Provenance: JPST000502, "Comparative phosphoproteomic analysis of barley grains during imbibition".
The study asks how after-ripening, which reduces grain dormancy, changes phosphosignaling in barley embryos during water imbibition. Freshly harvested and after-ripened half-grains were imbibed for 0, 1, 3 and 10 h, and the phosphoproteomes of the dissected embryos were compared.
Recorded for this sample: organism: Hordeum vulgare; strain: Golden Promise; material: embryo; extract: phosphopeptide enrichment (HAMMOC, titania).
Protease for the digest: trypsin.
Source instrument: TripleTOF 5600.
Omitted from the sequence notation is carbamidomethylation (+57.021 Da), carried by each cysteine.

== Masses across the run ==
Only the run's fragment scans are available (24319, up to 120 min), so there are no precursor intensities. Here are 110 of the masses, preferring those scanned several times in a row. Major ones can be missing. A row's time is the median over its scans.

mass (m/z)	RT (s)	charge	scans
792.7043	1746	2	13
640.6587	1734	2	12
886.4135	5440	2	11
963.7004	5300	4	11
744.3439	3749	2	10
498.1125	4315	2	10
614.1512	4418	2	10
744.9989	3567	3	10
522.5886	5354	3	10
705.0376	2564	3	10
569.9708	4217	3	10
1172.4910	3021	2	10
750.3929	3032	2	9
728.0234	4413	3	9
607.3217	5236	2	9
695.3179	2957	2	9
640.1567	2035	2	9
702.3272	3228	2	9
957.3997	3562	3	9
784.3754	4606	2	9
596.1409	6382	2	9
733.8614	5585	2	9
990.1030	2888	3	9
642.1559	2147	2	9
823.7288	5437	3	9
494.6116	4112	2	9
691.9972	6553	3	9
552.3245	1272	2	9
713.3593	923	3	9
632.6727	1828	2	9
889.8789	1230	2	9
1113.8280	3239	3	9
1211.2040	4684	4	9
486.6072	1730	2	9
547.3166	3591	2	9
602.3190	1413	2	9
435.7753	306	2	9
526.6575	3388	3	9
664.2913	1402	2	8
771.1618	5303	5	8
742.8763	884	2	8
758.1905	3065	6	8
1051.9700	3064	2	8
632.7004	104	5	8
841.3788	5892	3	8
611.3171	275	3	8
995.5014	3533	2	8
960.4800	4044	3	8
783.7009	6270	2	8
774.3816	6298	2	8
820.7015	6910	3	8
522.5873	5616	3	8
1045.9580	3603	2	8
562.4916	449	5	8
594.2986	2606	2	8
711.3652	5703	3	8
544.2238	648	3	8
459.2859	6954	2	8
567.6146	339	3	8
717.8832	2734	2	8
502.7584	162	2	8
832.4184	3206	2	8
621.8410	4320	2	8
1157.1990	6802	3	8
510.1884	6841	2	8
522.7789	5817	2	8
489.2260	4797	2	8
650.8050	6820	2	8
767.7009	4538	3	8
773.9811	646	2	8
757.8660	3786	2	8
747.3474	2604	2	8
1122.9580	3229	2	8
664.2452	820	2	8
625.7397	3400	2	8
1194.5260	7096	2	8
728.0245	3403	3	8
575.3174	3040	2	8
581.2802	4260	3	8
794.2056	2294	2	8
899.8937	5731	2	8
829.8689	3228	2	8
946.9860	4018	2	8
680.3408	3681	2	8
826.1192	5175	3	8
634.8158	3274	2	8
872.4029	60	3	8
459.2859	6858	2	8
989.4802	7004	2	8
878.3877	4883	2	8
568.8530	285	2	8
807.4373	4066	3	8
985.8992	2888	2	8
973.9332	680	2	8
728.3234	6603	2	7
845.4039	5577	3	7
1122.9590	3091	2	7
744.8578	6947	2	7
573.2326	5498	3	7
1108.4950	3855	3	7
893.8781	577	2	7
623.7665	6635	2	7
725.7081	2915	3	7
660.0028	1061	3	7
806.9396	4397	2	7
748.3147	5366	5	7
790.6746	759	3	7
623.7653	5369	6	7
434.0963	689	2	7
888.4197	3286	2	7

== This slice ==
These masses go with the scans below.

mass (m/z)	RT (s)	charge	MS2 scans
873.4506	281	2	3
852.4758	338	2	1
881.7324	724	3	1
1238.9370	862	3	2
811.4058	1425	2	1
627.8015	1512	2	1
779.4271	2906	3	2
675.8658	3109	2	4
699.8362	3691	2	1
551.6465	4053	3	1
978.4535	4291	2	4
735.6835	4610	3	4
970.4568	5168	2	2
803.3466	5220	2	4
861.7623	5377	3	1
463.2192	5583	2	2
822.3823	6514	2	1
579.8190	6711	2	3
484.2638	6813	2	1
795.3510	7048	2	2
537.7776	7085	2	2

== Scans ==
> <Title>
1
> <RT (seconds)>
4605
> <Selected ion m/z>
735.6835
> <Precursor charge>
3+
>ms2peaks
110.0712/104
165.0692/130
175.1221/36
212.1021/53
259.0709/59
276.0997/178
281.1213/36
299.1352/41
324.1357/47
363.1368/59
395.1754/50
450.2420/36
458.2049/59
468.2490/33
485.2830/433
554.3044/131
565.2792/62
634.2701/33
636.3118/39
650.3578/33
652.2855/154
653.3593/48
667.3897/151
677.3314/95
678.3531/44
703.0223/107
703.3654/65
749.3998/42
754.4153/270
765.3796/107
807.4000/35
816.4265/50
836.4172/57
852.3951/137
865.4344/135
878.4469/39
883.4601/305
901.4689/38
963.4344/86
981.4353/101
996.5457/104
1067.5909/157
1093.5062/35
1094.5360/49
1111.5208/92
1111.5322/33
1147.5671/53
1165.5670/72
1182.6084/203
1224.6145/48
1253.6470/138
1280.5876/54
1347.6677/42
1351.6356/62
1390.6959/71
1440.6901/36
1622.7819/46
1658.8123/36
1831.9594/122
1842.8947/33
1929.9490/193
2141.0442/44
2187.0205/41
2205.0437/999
Peptide: M(ox)QSLAGLHADALESLS(ph)PNVR 99%
Assigned peaks: [(2205.0437, "parent"), (485.2830, "y4"), (883.4601, "y8-H3PO4"), (754.4153, "y7-H3PO4"), (1182.6084, "y11-H3PO4"), (1929.9490, "y18"), (276.0997, "b2"), (1067.5909, "y10-H3PO4"), (652.2855, "y5"), (667.3897, "y6-H3PO4"), (1253.6470, "y12-H3PO4"), (852.3951, "y7"), (865.4344, "y16 2+"), (554.3044, "y5-H3PO4"), (1831.9594, "y18-H3PO4"), (703.0223, "parent-H3PO4 3+"), (765.3796, "y6"), (996.5457, "y9-H3PO4"), (110.0712, "immonium H"), (981.4353, "y8"), (677.3314, "b13 2+"), (1111.5208, "b11"), (963.4344, "y8-H2O"), (1165.5670, "y10"), (1390.6959, "y13-H3PO4"), (1351.6356, "y12"), (259.0709, "b2-NH3"), (363.1368, "b3"), (458.2049, "b4-H2O"), (836.4172, "b8-H2O"), (1280.5876, "y11"), (212.1021, "b2-CH4SO"), (1147.5671, "y10-H2O"), (816.4265, "y16-H3PO4 2+"), (1094.5360, "y9"), (1224.6145, "b12"), (1622.7819, "b16-H3PO4"), (299.1352, "b3-CH4SO"), (175.1221, "y1"), (1658.8123, "y15"), (1440.6901, "b14"), (1093.5062, "b11-H2O"), (634.2701, "y5-H2O"), (468.2490, "y4-NH3"), (1842.8947, "y17")]

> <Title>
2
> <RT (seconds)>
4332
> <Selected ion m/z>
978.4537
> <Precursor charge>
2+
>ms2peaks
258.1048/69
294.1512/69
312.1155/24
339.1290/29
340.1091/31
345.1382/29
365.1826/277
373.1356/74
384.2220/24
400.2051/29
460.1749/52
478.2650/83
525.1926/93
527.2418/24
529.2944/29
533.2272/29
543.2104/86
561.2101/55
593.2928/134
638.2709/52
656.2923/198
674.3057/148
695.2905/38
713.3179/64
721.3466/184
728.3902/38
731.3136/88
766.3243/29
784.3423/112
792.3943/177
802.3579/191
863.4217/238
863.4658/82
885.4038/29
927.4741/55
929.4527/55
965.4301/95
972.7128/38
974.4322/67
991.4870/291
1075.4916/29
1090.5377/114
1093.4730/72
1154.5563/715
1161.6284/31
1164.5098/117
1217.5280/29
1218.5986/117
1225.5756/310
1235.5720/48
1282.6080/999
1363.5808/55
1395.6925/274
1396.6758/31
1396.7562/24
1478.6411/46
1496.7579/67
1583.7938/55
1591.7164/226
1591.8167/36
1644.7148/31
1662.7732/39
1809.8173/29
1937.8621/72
Peptide: DAADSTLGAYQAAQDIAM(ox)K 99%
Assigned peaks: [(1282.6080, "y12"), (1154.5563, "y10"), (1225.5756, "y11"), (991.4870, "y9"), (365.1826, "y3"), (1395.6925, "y13"), (863.4217, "y8"), (1591.7164, "b16"), (656.2923, "b7-H2O"), (802.3579, "b9"), (721.3466, "y6"), (792.3943, "y7"), (674.3057, "b7"), (593.2928, "y5"), (1164.5098, "b12"), (784.3423, "b9-H2O"), (965.4301, "b10"), (731.3136, "b8"), (543.2104, "b6-H2O"), (478.2650, "y4"), (373.1356, "b4"), (1093.4730, "b11"), (258.1048, "b3"), (294.1512, "y2"), (1496.7579, "y14"), (713.3179, "b8-H2O"), (1583.7938, "y15"), (561.2101, "b6"), (460.1749, "b5"), (1235.5720, "b13"), (1478.6411, "b15"), (1662.7732, "b17"), (728.3902, "y7-CH4SO"), (1809.8173, "b18"), (345.1382, "a4"), (529.2944, "y5-CH4SO"), (1217.5280, "b13-H2O")]

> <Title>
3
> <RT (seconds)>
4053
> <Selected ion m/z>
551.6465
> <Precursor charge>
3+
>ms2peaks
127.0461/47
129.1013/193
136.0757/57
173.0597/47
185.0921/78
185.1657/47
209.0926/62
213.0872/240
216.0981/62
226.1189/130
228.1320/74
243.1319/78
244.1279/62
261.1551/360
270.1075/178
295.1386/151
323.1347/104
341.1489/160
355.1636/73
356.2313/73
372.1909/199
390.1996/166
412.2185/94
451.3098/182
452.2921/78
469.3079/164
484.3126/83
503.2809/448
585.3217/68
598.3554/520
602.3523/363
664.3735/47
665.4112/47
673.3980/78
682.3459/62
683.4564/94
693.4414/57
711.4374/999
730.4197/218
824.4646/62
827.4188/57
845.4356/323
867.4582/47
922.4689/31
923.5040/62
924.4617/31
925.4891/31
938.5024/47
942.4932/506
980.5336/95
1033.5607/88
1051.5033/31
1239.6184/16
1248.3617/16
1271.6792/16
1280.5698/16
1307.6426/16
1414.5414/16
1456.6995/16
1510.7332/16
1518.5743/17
Peptide: AGVKLEIPDGAVLENK 99%
Assigned peaks: [(711.4374, "b7"), (598.3554, "b6"), (942.4932, "y9"), (503.2809, "y4"), (602.3523, "y5"), (261.1551, "y2"), (845.4356, "y8"), (213.0872, "int. PD"), (730.4197, "y7"), (372.1909, "y3-H2O"), (129.1013, "y1-H2O"), (451.3098, "b5-H2O"), (270.1075, "int. PDG"), (390.1996, "y3"), (469.3079, "b5"), (980.5336, "b10"), (1033.5607, "b11-H2O"), (484.3126, "int. KLEI"), (673.3980, "y6"), (185.0921, "int. PD-CO"), (243.1319, "int. LE"), (452.2921, "b5-NH3"), (228.1320, "b3"), (356.2313, "b4"), (585.3217, "y5-NH3"), (923.5040, "b9"), (244.1279, "y2-NH3"), (693.4414, "b7-H2O"), (827.4188, "y8-H2O"), (924.4617, "y9-H2O")]

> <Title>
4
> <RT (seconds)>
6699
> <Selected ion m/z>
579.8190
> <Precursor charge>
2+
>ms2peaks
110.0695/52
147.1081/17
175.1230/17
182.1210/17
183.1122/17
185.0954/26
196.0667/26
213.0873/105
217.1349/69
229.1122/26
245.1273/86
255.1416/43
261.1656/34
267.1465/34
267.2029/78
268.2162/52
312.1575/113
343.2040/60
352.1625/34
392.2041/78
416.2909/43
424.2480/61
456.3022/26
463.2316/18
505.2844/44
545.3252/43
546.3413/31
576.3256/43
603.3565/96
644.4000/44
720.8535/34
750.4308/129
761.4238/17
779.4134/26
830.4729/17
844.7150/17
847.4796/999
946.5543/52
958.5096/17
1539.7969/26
Peptide: DPVPFFLAPR 99%
Assigned peaks: [(847.4796, "y7"), (750.4308, "y6"), (312.1575, "b3"), (213.0873, "b2"), (603.3565, "y5"), (245.1273, "int. PF"), (217.1349, "int. PF-CO"), (424.2480, "y7 2+"), (343.2040, "y3"), (946.5543, "y8"), (505.2844, "int. PFFL"), (255.1416, "y2-NH3"), (185.0954, "a2")]

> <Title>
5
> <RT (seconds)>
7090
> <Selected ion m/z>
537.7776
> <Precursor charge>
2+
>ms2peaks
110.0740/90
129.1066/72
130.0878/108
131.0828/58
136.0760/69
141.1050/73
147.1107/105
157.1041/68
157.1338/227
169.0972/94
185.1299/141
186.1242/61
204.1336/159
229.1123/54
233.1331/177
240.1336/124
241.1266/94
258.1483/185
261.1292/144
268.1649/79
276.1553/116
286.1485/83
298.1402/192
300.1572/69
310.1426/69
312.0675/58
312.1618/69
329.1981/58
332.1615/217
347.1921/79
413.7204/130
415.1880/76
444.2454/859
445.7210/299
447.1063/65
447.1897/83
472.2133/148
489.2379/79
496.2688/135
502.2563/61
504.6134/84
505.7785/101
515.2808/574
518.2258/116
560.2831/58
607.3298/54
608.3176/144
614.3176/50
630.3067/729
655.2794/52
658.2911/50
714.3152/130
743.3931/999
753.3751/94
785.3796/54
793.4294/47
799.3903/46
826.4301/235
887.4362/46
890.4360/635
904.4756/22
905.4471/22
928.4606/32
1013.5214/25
Peptide: ALM(ox)LDAPAEK 99%
Assigned peaks: [(743.3931, "y7"), (444.2454, "y4"), (630.3067, "y6"), (890.4360, "y8"), (515.2808, "y5"), (445.7210, "y8 2+"), (826.4301, "y8-CH4SO"), (157.1338, "a2"), (332.1615, "b3"), (298.1402, "int. PAE"), (258.1483, "y5 2+"), (233.1331, "int. LM(ox)-CO"), (261.1292, "int. LM(ox)"), (185.1299, "b2"), (413.7204, "y8-CH4SO 2+"), (240.1336, "int. APA"), (276.1553, "y2"), (130.0878, "y1-NH3"), (147.1107, "y1"), (505.7785, "parent-CH4SO 2+"), (169.0972, "int. AP"), (447.1897, "int. M(ox)LDA"), (268.1649, "b3-CH4SO"), (347.1921, "y3"), (489.2379, "int. LM(ox)LD"), (300.1572, "int. LDA"), (502.2563, "y9 2+"), (560.2831, "b5"), (799.3903, "b8"), (928.4606, "b9")]

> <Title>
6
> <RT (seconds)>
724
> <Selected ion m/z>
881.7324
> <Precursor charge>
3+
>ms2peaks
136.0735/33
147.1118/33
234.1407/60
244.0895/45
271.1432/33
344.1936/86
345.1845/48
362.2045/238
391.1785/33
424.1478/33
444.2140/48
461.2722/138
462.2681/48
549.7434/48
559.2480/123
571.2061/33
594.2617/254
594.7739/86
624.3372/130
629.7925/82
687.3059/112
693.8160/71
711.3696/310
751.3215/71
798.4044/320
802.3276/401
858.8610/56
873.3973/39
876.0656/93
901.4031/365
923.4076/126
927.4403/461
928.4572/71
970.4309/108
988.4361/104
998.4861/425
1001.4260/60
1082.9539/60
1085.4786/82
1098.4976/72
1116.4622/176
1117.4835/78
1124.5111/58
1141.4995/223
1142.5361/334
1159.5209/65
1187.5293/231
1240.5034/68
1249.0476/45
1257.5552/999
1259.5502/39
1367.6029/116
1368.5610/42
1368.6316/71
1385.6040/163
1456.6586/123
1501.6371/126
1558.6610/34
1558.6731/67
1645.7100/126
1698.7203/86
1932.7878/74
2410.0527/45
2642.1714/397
Peptide: DRTGEQDVSQAAQDGSAESSYVQSK 99%
Assigned peaks: [(1257.5552, "y12"), (927.4403, "y8"), (998.4861, "y9"), (802.3276, "b7"), (901.4031, "b8"), (1142.5361, "y11"), (798.4044, "y7"), (711.3696, "y6"), (594.2617, "b11 2+"), (362.2045, "y3"), (1187.5293, "b11"), (1141.4995, "b22 2+"), (1385.6040, "y13"), (461.2722, "y4"), (624.3372, "y5"), (923.4076, "b18 2+"), (1501.6371, "b14"), (1645.7100, "b16"), (1456.6586, "y14"), (559.2480, "b5"), (1367.6029, "y13-H2O"), (687.3059, "b6"), (970.4309, "b9-H2O"), (988.4361, "b9"), (876.0656, "parent-NH3 3+"), (344.1936, "y3-H2O"), (1698.7203, "b17-H2O"), (629.7925, "b12 2+"), (1932.7878, "b19"), (1098.4976, "b10-H2O"), (1368.6316, "b13-H2O"), (693.8160, "b13 2+"), (751.3215, "b14 2+"), (1240.5034, "b24-NH3 2+"), (1558.6731, "b15"), (234.1407, "y2"), (1001.4260, "b20-H2O 2+"), (1082.9539, "b21-H2O 2+"), (1124.5111, "y11-H2O"), (858.8610, "b17 2+"), (345.1845, "a3"), (549.7434, "b10-H2O 2+"), (2410.0527, "b23"), (1249.0476, "b24 2+"), (136.0735, "immonium Y"), (147.1118, "y1")]

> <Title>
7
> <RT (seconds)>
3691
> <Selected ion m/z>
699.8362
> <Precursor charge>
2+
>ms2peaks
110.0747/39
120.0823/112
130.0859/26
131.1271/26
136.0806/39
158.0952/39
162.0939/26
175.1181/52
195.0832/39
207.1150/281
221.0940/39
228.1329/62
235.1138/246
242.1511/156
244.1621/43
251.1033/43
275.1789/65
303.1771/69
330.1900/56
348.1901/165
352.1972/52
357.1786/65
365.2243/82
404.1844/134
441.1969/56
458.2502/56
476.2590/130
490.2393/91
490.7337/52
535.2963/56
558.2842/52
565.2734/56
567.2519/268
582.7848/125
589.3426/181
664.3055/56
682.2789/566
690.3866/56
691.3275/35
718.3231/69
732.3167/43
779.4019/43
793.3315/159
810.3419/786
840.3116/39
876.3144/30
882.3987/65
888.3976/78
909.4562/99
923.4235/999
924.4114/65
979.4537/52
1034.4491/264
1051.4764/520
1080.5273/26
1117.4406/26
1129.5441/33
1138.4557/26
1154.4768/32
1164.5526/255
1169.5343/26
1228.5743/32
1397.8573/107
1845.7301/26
Peptide: SFLQLQDYNDR 99%
Assigned peaks: [(923.4235, "y7"), (810.3419, "y6"), (682.2789, "y5"), (1051.4764, "y8"), (207.1150, "a2"), (567.2519, "y4"), (1034.4491, "y8-NH3"), (1164.5526, "y9"), (589.3426, "b5"), (348.1901, "b3"), (242.1511, "int. LQ"), (404.1844, "y3"), (476.2590, "b4"), (582.7848, "y9 2+"), (120.0823, "immonium F"), (357.1786, "int. LQD"), (175.1181, "y1"), (158.0952, "y1-NH3"), (691.3275, "parent-NH3 2+")]

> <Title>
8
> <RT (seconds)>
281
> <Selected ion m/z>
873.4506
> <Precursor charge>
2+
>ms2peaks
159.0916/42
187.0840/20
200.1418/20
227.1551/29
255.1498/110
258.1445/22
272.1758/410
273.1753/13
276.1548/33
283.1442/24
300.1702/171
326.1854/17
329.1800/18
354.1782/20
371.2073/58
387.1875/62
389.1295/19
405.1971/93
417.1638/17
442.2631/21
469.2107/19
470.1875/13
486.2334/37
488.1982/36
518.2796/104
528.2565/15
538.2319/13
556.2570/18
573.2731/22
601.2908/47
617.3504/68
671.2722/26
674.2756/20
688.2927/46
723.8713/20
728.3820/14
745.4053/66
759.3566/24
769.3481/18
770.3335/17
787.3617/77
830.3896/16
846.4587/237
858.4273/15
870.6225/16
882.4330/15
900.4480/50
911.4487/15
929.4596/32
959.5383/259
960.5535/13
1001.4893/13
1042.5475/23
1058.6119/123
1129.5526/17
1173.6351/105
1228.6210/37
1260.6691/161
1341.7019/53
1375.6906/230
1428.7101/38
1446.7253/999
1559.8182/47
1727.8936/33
Peptide: WIADSDVITQVIEEK 95%; alternatively WIADSDVITQVLEEK 5%
Assigned peaks for the first candidate: [(1446.7253, "y13"), (272.1758, "a2"), (959.5383, "y8"), (846.4587, "y7"), (1375.6906, "y12"), (300.1702, "b2"), (1260.6691, "y11"), (1058.6119, "y9"), (1173.6351, "y10"), (518.2796, "y4"), (405.1971, "y3"), (787.3617, "b7"), (617.3504, "y5"), (745.4053, "y6"), (387.1875, "y3-H2O"), (371.2073, "b3"), (1341.7019, "b12"), (900.4480, "b8"), (1559.8182, "y14"), (688.2927, "b6"), (159.0916, "immonium W"), (1428.7101, "y13-H2O"), (486.2334, "b4"), (1228.6210, "b11"), (276.1548, "y2"), (258.1445, "y2-H2O"), (442.2631, "int. VITQ"), (723.8713, "y13 2+"), (389.1295, "int. ADSD"), (329.1800, "int. TQV"), (769.3481, "b7-H2O"), (1129.5526, "b10"), (417.1638, "int. DSDV"), (882.4330, "b8-H2O"), (728.3820, "y6-NH3"), (1001.4893, "b9")]

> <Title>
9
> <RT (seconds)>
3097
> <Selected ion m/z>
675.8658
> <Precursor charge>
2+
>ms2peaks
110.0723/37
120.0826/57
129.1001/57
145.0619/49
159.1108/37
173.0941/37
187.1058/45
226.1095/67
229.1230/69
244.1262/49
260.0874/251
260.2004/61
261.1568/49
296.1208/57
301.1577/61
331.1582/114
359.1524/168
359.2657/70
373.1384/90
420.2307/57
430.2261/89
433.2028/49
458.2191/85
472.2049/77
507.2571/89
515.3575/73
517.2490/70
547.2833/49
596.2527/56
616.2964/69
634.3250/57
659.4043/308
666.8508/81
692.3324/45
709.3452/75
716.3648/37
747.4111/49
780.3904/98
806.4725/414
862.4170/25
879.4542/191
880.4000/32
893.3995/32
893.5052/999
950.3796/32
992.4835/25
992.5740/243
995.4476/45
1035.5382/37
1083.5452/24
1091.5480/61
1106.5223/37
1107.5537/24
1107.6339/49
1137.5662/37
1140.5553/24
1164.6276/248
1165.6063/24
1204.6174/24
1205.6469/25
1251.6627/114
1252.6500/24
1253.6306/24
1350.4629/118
Peptide: VSGDVSFGSGVVLK 99%
Assigned peaks: [(893.5052, "y9"), (806.4725, "y8"), (659.4043, "y7"), (260.0874, "int. SGD"), (1164.6276, "y12"), (992.5740, "y10"), (359.1524, "b4"), (1251.6627, "y13"), (331.1582, "a4"), (430.2261, "a5"), (458.2191, "b5"), (666.8508, "parent-H2O 2+"), (515.3575, "y5"), (359.2657, "y3"), (260.2004, "y2"), (1091.5480, "b12"), (120.0826, "immonium F"), (145.0619, "int. SG"), (244.1262, "b3"), (187.1058, "b2"), (692.3324, "b7"), (159.1108, "a2"), (893.3995, "b10"), (992.4835, "b11"), (1204.6174, "b13")]

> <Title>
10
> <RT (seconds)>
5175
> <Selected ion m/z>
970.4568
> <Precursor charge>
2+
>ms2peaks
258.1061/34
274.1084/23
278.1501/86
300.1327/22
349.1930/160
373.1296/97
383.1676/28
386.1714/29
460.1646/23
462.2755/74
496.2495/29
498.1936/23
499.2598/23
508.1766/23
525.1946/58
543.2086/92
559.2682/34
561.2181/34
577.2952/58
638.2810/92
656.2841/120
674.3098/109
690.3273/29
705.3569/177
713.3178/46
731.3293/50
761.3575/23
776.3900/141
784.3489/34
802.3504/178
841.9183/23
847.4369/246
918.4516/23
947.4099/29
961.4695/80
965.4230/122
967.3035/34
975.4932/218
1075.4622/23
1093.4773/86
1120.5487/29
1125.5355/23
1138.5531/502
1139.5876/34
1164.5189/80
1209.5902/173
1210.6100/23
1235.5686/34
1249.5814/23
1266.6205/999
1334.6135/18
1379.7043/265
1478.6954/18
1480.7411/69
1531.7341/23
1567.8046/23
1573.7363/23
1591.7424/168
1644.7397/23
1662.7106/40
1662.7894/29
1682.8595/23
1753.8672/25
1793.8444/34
Against scan 2, this peptide measures about 15.99 Da lighter. The peaks in common include that scan's b8, b9, b10, b11, b12, b13, b16 and b17. Shifted by that mass: that scan's y2 to 278.1501, y3 to 349.1930, y4 to 462.2755, y5 to 577.2952, y6 to 705.3569.
Peptide: DAADSTLGAYQAAQDIAMK 99%
Assigned peaks: [(1266.6205, "y12"), (1138.5531, "y10"), (1379.7043, "y13"), (847.4369, "y8"), (975.4932, "y9"), (802.3504, "b9"), (705.3569, "y6"), (1209.5902, "y11"), (1591.7424, "b16"), (349.1930, "y3"), (776.3900, "y7"), (965.4230, "b10"), (656.2841, "b7-H2O"), (674.3098, "b7"), (373.1296, "b4"), (543.2086, "b6-H2O"), (278.1501, "y2"), (1093.4773, "b11"), (1164.5189, "b12"), (961.4695, "parent-H2O 2+"), (462.2755, "y4"), (1480.7411, "y14"), (577.2952, "y5"), (731.3293, "b8"), (713.3178, "b8-H2O"), (561.2181, "b6"), (1235.5686, "b13"), (258.1061, "b3"), (784.3489, "b9-H2O"), (1120.5487, "y10-H2O"), (1662.7894, "b17"), (947.4099, "b10-H2O"), (1753.8672, "y17"), (1249.5814, "y12-NH3"), (1567.8046, "y15"), (460.1646, "b5"), (841.9183, "y16 2+"), (1075.4622, "b11-H2O"), (1573.7363, "b16-H2O"), (1644.7397, "b17-H2O")]

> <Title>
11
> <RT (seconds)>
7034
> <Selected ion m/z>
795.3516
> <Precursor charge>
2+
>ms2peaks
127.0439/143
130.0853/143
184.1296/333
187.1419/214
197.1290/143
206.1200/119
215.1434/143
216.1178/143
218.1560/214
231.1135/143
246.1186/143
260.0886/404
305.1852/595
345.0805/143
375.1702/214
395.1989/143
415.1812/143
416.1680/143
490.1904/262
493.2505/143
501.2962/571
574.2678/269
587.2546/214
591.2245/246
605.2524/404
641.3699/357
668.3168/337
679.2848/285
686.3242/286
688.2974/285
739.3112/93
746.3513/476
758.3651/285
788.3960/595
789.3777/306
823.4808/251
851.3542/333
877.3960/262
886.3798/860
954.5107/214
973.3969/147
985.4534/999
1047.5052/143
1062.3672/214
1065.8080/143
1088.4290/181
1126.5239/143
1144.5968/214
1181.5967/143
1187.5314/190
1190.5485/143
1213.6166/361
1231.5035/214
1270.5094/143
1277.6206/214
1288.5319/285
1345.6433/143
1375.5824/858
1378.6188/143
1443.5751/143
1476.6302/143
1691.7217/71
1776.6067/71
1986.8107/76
Peptide: ITSGDMVM(ox)AS(ph)PVSAK 99%
Assigned peaks: [(985.4534, "y9"), (886.3798, "y8"), (1375.5824, "y13"), (305.1852, "y3"), (788.3960, "y8-H3PO4"), (501.2962, "y5"), (746.3513, "parent-H3PO4 2+"), (260.0886, "int. SGD"), (605.2524, "b6"), (641.3699, "y7-H3PO4"), (851.3542, "b8"), (686.3242, "b7-H2O"), (679.2848, "y13-H2O 2+"), (688.2974, "y13 2+"), (1288.5319, "y12"), (187.1419, "a2"), (587.2546, "b6-H2O"), (1231.5035, "y11"), (1187.5314, "b12-H3PO4"), (130.0853, "y1-NH3"), (197.1290, "b2-H2O"), (1190.5485, "y12-H3PO4"), (1270.5094, "y12-H2O"), (1378.6188, "y14-H3PO4"), (1443.5751, "b14"), (1476.6302, "y14")]

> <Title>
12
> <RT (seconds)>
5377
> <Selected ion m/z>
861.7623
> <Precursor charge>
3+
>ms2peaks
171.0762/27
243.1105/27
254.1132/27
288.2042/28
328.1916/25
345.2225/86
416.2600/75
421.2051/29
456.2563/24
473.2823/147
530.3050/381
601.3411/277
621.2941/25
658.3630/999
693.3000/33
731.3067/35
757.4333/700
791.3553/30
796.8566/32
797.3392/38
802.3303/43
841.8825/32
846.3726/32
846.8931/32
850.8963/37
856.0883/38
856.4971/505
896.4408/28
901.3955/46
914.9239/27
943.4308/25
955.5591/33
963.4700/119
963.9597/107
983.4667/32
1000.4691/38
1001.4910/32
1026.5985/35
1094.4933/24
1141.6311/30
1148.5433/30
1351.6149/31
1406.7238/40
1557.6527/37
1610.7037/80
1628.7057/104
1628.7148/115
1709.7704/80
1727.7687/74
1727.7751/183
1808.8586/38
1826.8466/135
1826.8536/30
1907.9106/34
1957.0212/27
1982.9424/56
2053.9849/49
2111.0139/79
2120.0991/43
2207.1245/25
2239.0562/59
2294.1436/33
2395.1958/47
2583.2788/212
Peptide: STTSSYTVVDHTYDAVVVGAGGAGLR 99%
Assigned peaks: [(658.3630, "y8"), (757.4333, "y9"), (856.4971, "y10"), (530.3050, "y6"), (601.3411, "y7"), (2583.2788, "parent"), (1727.7751, "b16"), (473.2823, "y5"), (1826.8466, "b17"), (963.4700, "b18 2+"), (1628.7057, "b15"), (345.2225, "y3"), (1709.7704, "b16-H2O"), (1610.7037, "b15-H2O"), (2111.0139, "b21"), (416.2600, "y4"), (2239.0562, "b23"), (1982.9424, "b19"), (2053.9849, "b20"), (2395.1958, "y24"), (2120.0991, "y21"), (856.0883, "parent-NH3 3+"), (1808.8586, "b17-H2O"), (1557.6527, "b14"), (1026.5985, "y12"), (1907.9106, "b18-H2O"), (2294.1436, "y23"), (955.5591, "y11"), (1141.6311, "y13"), (1148.5433, "b24 2+"), (288.2042, "y2"), (171.0762, "b2-H2O"), (243.1105, "int. GAGG"), (1957.0212, "y20"), (328.1916, "y3-NH3"), (2207.1245, "y22"), (456.2563, "y5-NH3")]

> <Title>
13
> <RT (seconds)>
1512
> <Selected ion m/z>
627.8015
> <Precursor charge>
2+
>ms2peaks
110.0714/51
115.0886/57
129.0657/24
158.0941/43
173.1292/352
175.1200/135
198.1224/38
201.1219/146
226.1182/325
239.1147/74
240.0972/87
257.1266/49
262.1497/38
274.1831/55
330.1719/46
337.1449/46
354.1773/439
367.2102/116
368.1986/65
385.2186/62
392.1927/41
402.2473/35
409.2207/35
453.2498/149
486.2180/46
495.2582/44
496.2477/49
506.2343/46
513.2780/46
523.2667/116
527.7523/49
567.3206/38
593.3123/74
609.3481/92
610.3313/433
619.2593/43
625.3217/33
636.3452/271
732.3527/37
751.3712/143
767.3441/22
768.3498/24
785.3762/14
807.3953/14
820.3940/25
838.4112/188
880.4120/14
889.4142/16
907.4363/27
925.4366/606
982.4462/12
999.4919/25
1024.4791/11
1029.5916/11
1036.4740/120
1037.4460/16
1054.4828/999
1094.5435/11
Peptide: SIESSDLNFSR 98%
Assigned peaks: [(1054.4828, "y9"), (925.4366, "y8"), (173.1292, "a2"), (636.3452, "y5"), (838.4112, "y7"), (201.1219, "b2"), (751.3712, "y6"), (175.1200, "y1"), (1036.4740, "y9-H2O"), (523.2667, "y4"), (527.7523, "y9 2+"), (330.1719, "b3"), (506.2343, "y4-NH3"), (486.2180, "b5-H2O"), (619.2593, "b6"), (158.0941, "y1-NH3"), (392.1927, "y3-NH3"), (262.1497, "y2"), (732.3527, "b7"), (409.2207, "y3"), (907.4363, "y8-H2O"), (820.3940, "y7-H2O"), (1037.4460, "y9-NH3")]

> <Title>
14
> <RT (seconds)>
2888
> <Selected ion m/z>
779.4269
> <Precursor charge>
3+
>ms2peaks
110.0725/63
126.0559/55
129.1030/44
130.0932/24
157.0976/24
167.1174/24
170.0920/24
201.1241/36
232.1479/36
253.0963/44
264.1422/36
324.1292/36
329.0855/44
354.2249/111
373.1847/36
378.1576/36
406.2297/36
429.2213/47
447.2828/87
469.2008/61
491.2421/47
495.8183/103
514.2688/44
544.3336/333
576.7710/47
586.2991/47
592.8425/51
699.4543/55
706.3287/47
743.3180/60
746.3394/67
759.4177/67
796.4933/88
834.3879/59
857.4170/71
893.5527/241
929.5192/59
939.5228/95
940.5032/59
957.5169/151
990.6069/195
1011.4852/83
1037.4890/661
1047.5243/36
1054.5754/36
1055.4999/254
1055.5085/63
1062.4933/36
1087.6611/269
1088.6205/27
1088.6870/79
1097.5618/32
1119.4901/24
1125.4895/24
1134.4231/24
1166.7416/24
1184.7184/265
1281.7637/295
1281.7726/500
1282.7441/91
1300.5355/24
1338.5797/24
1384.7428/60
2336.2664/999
Peptide: KRS(ph)PPPNPTPPPPPPAGALVLR 90%
Assigned peaks: [(2336.2664, "parent"), (1037.4890, "b9-H2O"), (544.3336, "y11 2+"), (1281.7637, "y13"), (1087.6611, "y11"), (1184.7184, "y12"), (1055.4999, "b9"), (893.5527, "y9"), (990.6069, "y10"), (957.5169, "b9-H3PO4"), (354.2249, "b3-H3PO4"), (796.4933, "y8"), (447.2828, "y9 2+"), (857.4170, "b7"), (759.4177, "b7-H3PO4"), (699.4543, "y7"), (576.7710, "b10 2+"), (1054.5754, "b10-H3PO4")]

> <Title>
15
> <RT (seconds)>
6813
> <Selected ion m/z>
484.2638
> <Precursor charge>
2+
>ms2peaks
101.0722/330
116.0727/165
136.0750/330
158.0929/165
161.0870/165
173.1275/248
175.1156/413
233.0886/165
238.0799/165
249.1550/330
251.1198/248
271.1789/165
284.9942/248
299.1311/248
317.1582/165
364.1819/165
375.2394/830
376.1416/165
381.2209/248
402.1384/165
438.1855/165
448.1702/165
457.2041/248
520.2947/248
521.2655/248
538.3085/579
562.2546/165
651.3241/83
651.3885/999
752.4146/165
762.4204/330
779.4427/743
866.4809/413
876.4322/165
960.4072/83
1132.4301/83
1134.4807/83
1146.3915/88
Peptide: TSQIYSIR 99%
Assigned peaks: [(651.3885, "y5"), (375.2394, "y3"), (779.4427, "y6"), (538.3085, "y4"), (175.1156, "y1"), (866.4809, "y7"), (101.0722, "immonium Q"), (136.0750, "immonium Y"), (762.4204, "y6-NH3"), (299.1311, "b3-H2O"), (381.2209, "y6-H2O 2+"), (520.2947, "y4-H2O"), (521.2655, "y4-NH3"), (158.0929, "y1-NH3"), (271.1789, "y2-NH3")]

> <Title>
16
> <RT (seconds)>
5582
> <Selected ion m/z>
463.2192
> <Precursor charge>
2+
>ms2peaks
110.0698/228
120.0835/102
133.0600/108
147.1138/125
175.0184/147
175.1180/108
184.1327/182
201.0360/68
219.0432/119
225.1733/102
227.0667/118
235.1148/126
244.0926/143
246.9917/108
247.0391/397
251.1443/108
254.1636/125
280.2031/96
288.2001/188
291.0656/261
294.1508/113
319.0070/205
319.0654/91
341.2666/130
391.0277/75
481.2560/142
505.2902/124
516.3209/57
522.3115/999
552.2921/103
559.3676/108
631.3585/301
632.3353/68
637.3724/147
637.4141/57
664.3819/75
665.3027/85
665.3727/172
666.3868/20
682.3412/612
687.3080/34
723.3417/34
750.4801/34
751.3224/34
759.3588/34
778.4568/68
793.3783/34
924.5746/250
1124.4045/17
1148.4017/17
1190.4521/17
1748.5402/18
Peptide: DQCPHLR 90%
Assigned peaks: [(522.3115, "y4"), (682.3412, "y5"), (110.0698, "immonium H"), (288.2001, "y2"), (244.0926, "b2"), (505.2902, "y4-NH3"), (227.0667, "b2-NH3"), (175.1180, "y1"), (751.3224, "b6"), (793.3783, "y6-NH3")]

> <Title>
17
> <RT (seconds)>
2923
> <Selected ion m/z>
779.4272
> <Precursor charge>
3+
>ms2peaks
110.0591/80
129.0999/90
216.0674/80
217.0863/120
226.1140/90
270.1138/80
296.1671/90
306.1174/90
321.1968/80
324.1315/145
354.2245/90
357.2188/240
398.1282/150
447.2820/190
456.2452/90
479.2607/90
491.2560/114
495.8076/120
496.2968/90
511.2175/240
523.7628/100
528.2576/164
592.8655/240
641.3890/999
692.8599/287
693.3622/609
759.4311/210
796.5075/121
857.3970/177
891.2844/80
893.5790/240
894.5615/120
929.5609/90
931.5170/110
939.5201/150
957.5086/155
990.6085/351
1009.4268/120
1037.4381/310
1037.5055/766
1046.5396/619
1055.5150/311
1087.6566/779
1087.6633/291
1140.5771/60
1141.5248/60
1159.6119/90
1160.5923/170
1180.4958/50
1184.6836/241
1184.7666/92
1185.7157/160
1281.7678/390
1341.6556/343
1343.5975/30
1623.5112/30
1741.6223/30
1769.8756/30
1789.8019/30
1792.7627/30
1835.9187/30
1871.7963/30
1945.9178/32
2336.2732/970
The same precursor as scan 14. The peaks in common include that scan's b7, b9, y8, y9 2+, y10, y11 and y13.
Peptide: KRS(ph)PPPNPTPPPPPPAGALVLR 90%
Assigned peaks: [(641.3890, "y13 2+"), (2336.2732, "parent"), (1037.5055, "b9-H2O"), (1281.7678, "y13"), (990.6085, "y10"), (1055.5150, "b9"), (1087.6633, "y11"), (592.8655, "y12 2+"), (759.4311, "b7-H3PO4"), (447.2820, "y9 2+"), (857.3970, "b7"), (528.2576, "b9 2+"), (796.5075, "y8"), (495.8076, "y10 2+"), (354.2245, "b3-H3PO4"), (479.2607, "b9-H3PO4 2+")]

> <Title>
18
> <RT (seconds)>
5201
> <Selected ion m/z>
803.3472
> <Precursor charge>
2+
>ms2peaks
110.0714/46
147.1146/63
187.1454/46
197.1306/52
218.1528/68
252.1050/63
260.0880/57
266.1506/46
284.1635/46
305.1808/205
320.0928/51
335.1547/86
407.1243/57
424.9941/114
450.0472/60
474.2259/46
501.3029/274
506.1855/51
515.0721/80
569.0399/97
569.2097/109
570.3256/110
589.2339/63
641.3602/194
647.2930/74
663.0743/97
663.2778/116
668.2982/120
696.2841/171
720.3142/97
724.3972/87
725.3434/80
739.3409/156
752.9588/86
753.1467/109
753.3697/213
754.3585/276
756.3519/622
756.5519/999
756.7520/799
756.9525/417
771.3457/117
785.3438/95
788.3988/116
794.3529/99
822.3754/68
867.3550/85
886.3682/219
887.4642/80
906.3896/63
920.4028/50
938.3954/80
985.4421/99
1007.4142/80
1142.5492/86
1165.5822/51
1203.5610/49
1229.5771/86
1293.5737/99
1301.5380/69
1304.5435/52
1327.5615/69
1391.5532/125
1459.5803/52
Compared with scan 11, this peptide measures about 15.99 Da heavier. Recurring here: that scan's y3, y5, y8 and y9. Moved by the same mass, divided by the ion's charge: scan 11's b8 to 867.3550, b14 to 1459.5803, y12 to 1304.5435, y13 to 1391.5532, y13 2+ to 696.2841.
Peptide: ITSGDM(ox)VM(ox)AS(ph)PVSAK 99%
Assigned peaks: [(754.3585, "parent-H3PO4 2+"), (501.3029, "y5"), (886.3682, "y8"), (305.1808, "y3"), (641.3602, "y7-H3PO4"), (696.2841, "y13 2+"), (739.3409, "y7"), (1391.5532, "y13"), (668.2982, "y6"), (771.3457, "parent-CH4SO 2+"), (788.3988, "y8-H3PO4"), (570.3256, "y6-H3PO4"), (985.4421, "y9"), (1293.5737, "y13-H3PO4"), (794.3529, "parent-H2O 2+"), (720.3142, "b7"), (867.3550, "b8"), (938.3954, "b9"), (887.4642, "y9-H3PO4"), (1007.4142, "b10-H3PO4"), (647.2930, "y13-H3PO4 2+"), (1301.5380, "b12"), (1327.5615, "y13-CH4SO"), (218.1528, "y2"), (822.3754, "y8-CH4SO"), (147.1146, "y1"), (407.1243, "int. SGDM(ox)"), (260.0880, "int. SGD"), (197.1306, "b2-H2O"), (1304.5435, "y12"), (1459.5803, "b14"), (320.0928, "int. GDM(ox)"), (920.4028, "b9-H2O"), (1203.5610, "b12-H3PO4"), (284.1635, "b3-H2O"), (187.1454, "a2"), (474.2259, "b5")]

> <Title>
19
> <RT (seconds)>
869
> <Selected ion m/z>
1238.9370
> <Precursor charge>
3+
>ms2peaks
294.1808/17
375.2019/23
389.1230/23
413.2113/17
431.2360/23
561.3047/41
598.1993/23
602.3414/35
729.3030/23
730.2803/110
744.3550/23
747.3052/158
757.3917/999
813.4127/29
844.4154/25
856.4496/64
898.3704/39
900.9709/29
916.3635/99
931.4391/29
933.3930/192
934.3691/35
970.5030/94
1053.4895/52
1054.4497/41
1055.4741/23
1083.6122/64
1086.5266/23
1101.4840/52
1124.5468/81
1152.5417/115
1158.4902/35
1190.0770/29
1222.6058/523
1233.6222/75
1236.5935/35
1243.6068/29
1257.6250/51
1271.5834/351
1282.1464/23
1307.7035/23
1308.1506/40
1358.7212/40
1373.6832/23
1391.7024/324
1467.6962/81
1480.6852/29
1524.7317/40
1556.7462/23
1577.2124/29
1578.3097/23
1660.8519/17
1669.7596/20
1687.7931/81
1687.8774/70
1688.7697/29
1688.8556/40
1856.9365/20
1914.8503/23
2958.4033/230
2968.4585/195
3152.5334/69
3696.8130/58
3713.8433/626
Peptide: NNCGSTIWPAGIPVGGGFELGSGQTSSINVPAGTQAGR 90%
Assigned peaks: [(757.3917, "y8"), (1222.6058, "y26 2+"), (1271.5834, "b12"), (1391.7024, "y30 2+"), (2958.4033, "b30"), (2968.4585, "y31"), (933.3930, "b8"), (747.3052, "b7"), (730.2803, "b7-NH3"), (916.3635, "b8-NH3"), (970.5030, "y10"), (1124.5468, "y24 2+"), (1467.6962, "b14"), (856.4496, "y9"), (1101.4840, "b10"), (1358.7212, "y14"), (1524.7317, "b15"), (1158.4902, "b11"), (900.9709, "y19 2+"), (844.4154, "y18 2+"), (431.2360, "y4"), (389.1230, "b3"), (729.3030, "b7-H2O"), (1914.8503, "b19")]

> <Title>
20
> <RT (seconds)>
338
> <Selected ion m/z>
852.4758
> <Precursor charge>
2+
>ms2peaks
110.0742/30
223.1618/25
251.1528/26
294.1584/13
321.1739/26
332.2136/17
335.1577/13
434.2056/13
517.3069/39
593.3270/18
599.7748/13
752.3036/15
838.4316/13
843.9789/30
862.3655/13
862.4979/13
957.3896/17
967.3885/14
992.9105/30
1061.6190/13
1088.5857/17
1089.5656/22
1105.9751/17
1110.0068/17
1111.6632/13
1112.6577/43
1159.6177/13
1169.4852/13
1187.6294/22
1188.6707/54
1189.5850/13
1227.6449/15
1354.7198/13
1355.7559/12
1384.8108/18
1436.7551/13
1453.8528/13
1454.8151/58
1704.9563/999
Peptide: HIVQDLRPEVPVSSK 90%
Assigned peaks: [(517.3069, "y5"), (110.0742, "immonium H"), (843.9789, "parent-NH3 2+"), (251.1528, "b2"), (321.1739, "y3"), (1187.6294, "b10"), (332.2136, "b3-H2O"), (1088.5857, "b9"), (862.4979, "b7"), (1111.6632, "y10"), (1354.7198, "y12"), (1436.7551, "y13-NH3")]

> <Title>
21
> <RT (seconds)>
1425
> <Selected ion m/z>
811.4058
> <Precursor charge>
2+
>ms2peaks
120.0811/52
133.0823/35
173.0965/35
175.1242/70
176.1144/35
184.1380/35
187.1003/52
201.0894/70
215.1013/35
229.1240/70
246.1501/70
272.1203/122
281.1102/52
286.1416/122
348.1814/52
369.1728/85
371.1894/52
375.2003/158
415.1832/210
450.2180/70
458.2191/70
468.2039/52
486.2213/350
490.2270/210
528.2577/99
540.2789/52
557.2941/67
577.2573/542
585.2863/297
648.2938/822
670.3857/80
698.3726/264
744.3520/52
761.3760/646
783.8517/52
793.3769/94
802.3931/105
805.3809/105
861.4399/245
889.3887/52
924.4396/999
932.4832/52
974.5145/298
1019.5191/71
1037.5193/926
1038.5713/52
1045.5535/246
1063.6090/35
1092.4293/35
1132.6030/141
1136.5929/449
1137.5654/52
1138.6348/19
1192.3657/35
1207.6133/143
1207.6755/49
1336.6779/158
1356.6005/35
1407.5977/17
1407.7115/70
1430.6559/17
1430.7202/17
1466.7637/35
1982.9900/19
Peptide: DVAEAVLYLASDEAR 99%
Assigned peaks: [(924.4396, "y8"), (1037.5193, "y9"), (648.2938, "y6"), (761.3760, "y7"), (577.2573, "y5"), (1136.5929, "y10"), (486.2213, "b5"), (974.5145, "b9"), (585.2863, "b6"), (698.3726, "b7"), (1045.5535, "b10"), (861.4399, "b8"), (415.1832, "b4"), (490.2270, "y4"), (375.2003, "y3"), (1336.6779, "y12"), (1207.6133, "y11"), (1132.6030, "b11"), (286.1416, "b3"), (802.3931, "parent-H2O 2+"), (1019.5191, "y9-H2O"), (1407.7115, "y13"), (557.2941, "a6"), (371.1894, "int. VAEA"), (468.2039, "b5-H2O"), (744.3520, "y7-NH3"), (215.1013, "b2")]

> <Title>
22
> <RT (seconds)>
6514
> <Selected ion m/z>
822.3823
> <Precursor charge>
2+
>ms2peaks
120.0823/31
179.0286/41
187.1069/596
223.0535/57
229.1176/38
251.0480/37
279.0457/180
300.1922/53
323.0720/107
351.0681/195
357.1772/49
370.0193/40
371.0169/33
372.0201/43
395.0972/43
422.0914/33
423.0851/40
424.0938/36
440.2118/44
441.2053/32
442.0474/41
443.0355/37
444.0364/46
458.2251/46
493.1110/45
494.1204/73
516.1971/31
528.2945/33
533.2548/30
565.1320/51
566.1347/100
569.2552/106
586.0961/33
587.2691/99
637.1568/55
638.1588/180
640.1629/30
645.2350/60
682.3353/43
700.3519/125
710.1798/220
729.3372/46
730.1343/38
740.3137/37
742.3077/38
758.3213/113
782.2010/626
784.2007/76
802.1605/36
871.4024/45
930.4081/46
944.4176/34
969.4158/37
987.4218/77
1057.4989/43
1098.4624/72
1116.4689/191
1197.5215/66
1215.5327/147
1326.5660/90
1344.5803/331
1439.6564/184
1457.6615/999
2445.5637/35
Peptide: DLQTEIDDGEVEIPA 99%
Assigned peaks: [(1457.6615, "b13"), (187.1069, "y2"), (1344.5803, "b12"), (1116.4689, "b10"), (1439.6564, "b13-H2O"), (1215.5327, "b11"), (700.3519, "b6"), (569.2552, "b5-H2O"), (587.2691, "b5"), (1326.5660, "b12-H2O"), (987.4218, "b9"), (1098.4624, "b10-H2O"), (1197.5215, "b11-H2O"), (300.1922, "y3"), (357.1772, "b3"), (458.2251, "b4"), (930.4081, "b8"), (440.2118, "b4-H2O"), (1057.4989, "y10"), (682.3353, "b6-H2O"), (229.1176, "b2"), (969.4158, "b9-H2O"), (944.4176, "y9"), (528.2945, "y5")]

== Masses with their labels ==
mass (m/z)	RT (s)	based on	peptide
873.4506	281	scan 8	WIADSDVITQVIEEK
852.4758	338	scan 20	HIVQDLRPEVPVSSK
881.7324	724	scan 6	DRTGEQDVSQAAQDGSAESSYVQSK
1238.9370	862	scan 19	NNCGSTIWPAGIPVGGGFELGSGQTSSINVPAGTQAGR
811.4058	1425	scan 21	DVAEAVLYLASDEAR
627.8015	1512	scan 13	SIESSDLNFSR
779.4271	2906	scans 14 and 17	KRS(ph)PPPNPTPPPPPPAGALVLR
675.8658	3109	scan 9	VSGDVSFGSGVVLK
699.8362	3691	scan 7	SFLQLQDYNDR
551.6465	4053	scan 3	AGVKLEIPDGAVLENK
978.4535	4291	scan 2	DAADSTLGAYQAAQDIAM(ox)K
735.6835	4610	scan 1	M(ox)QSLAGLHADALESLS(ph)PNVR
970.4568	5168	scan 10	DAADSTLGAYQAAQDIAMK
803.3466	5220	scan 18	ITSGDM(ox)VM(ox)AS(ph)PVSAK
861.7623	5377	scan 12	STTSSYTVVDHTYDAVVVGAGGAGLR
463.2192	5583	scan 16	DQCPHLR
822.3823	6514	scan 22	DLQTEIDDGEVEIPA
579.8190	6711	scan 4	DPVPFFLAPR
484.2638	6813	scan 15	TSQIYSIR
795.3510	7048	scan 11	ITSGDMVM(ox)AS(ph)PVSAK
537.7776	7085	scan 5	ALM(ox)LDAPAEK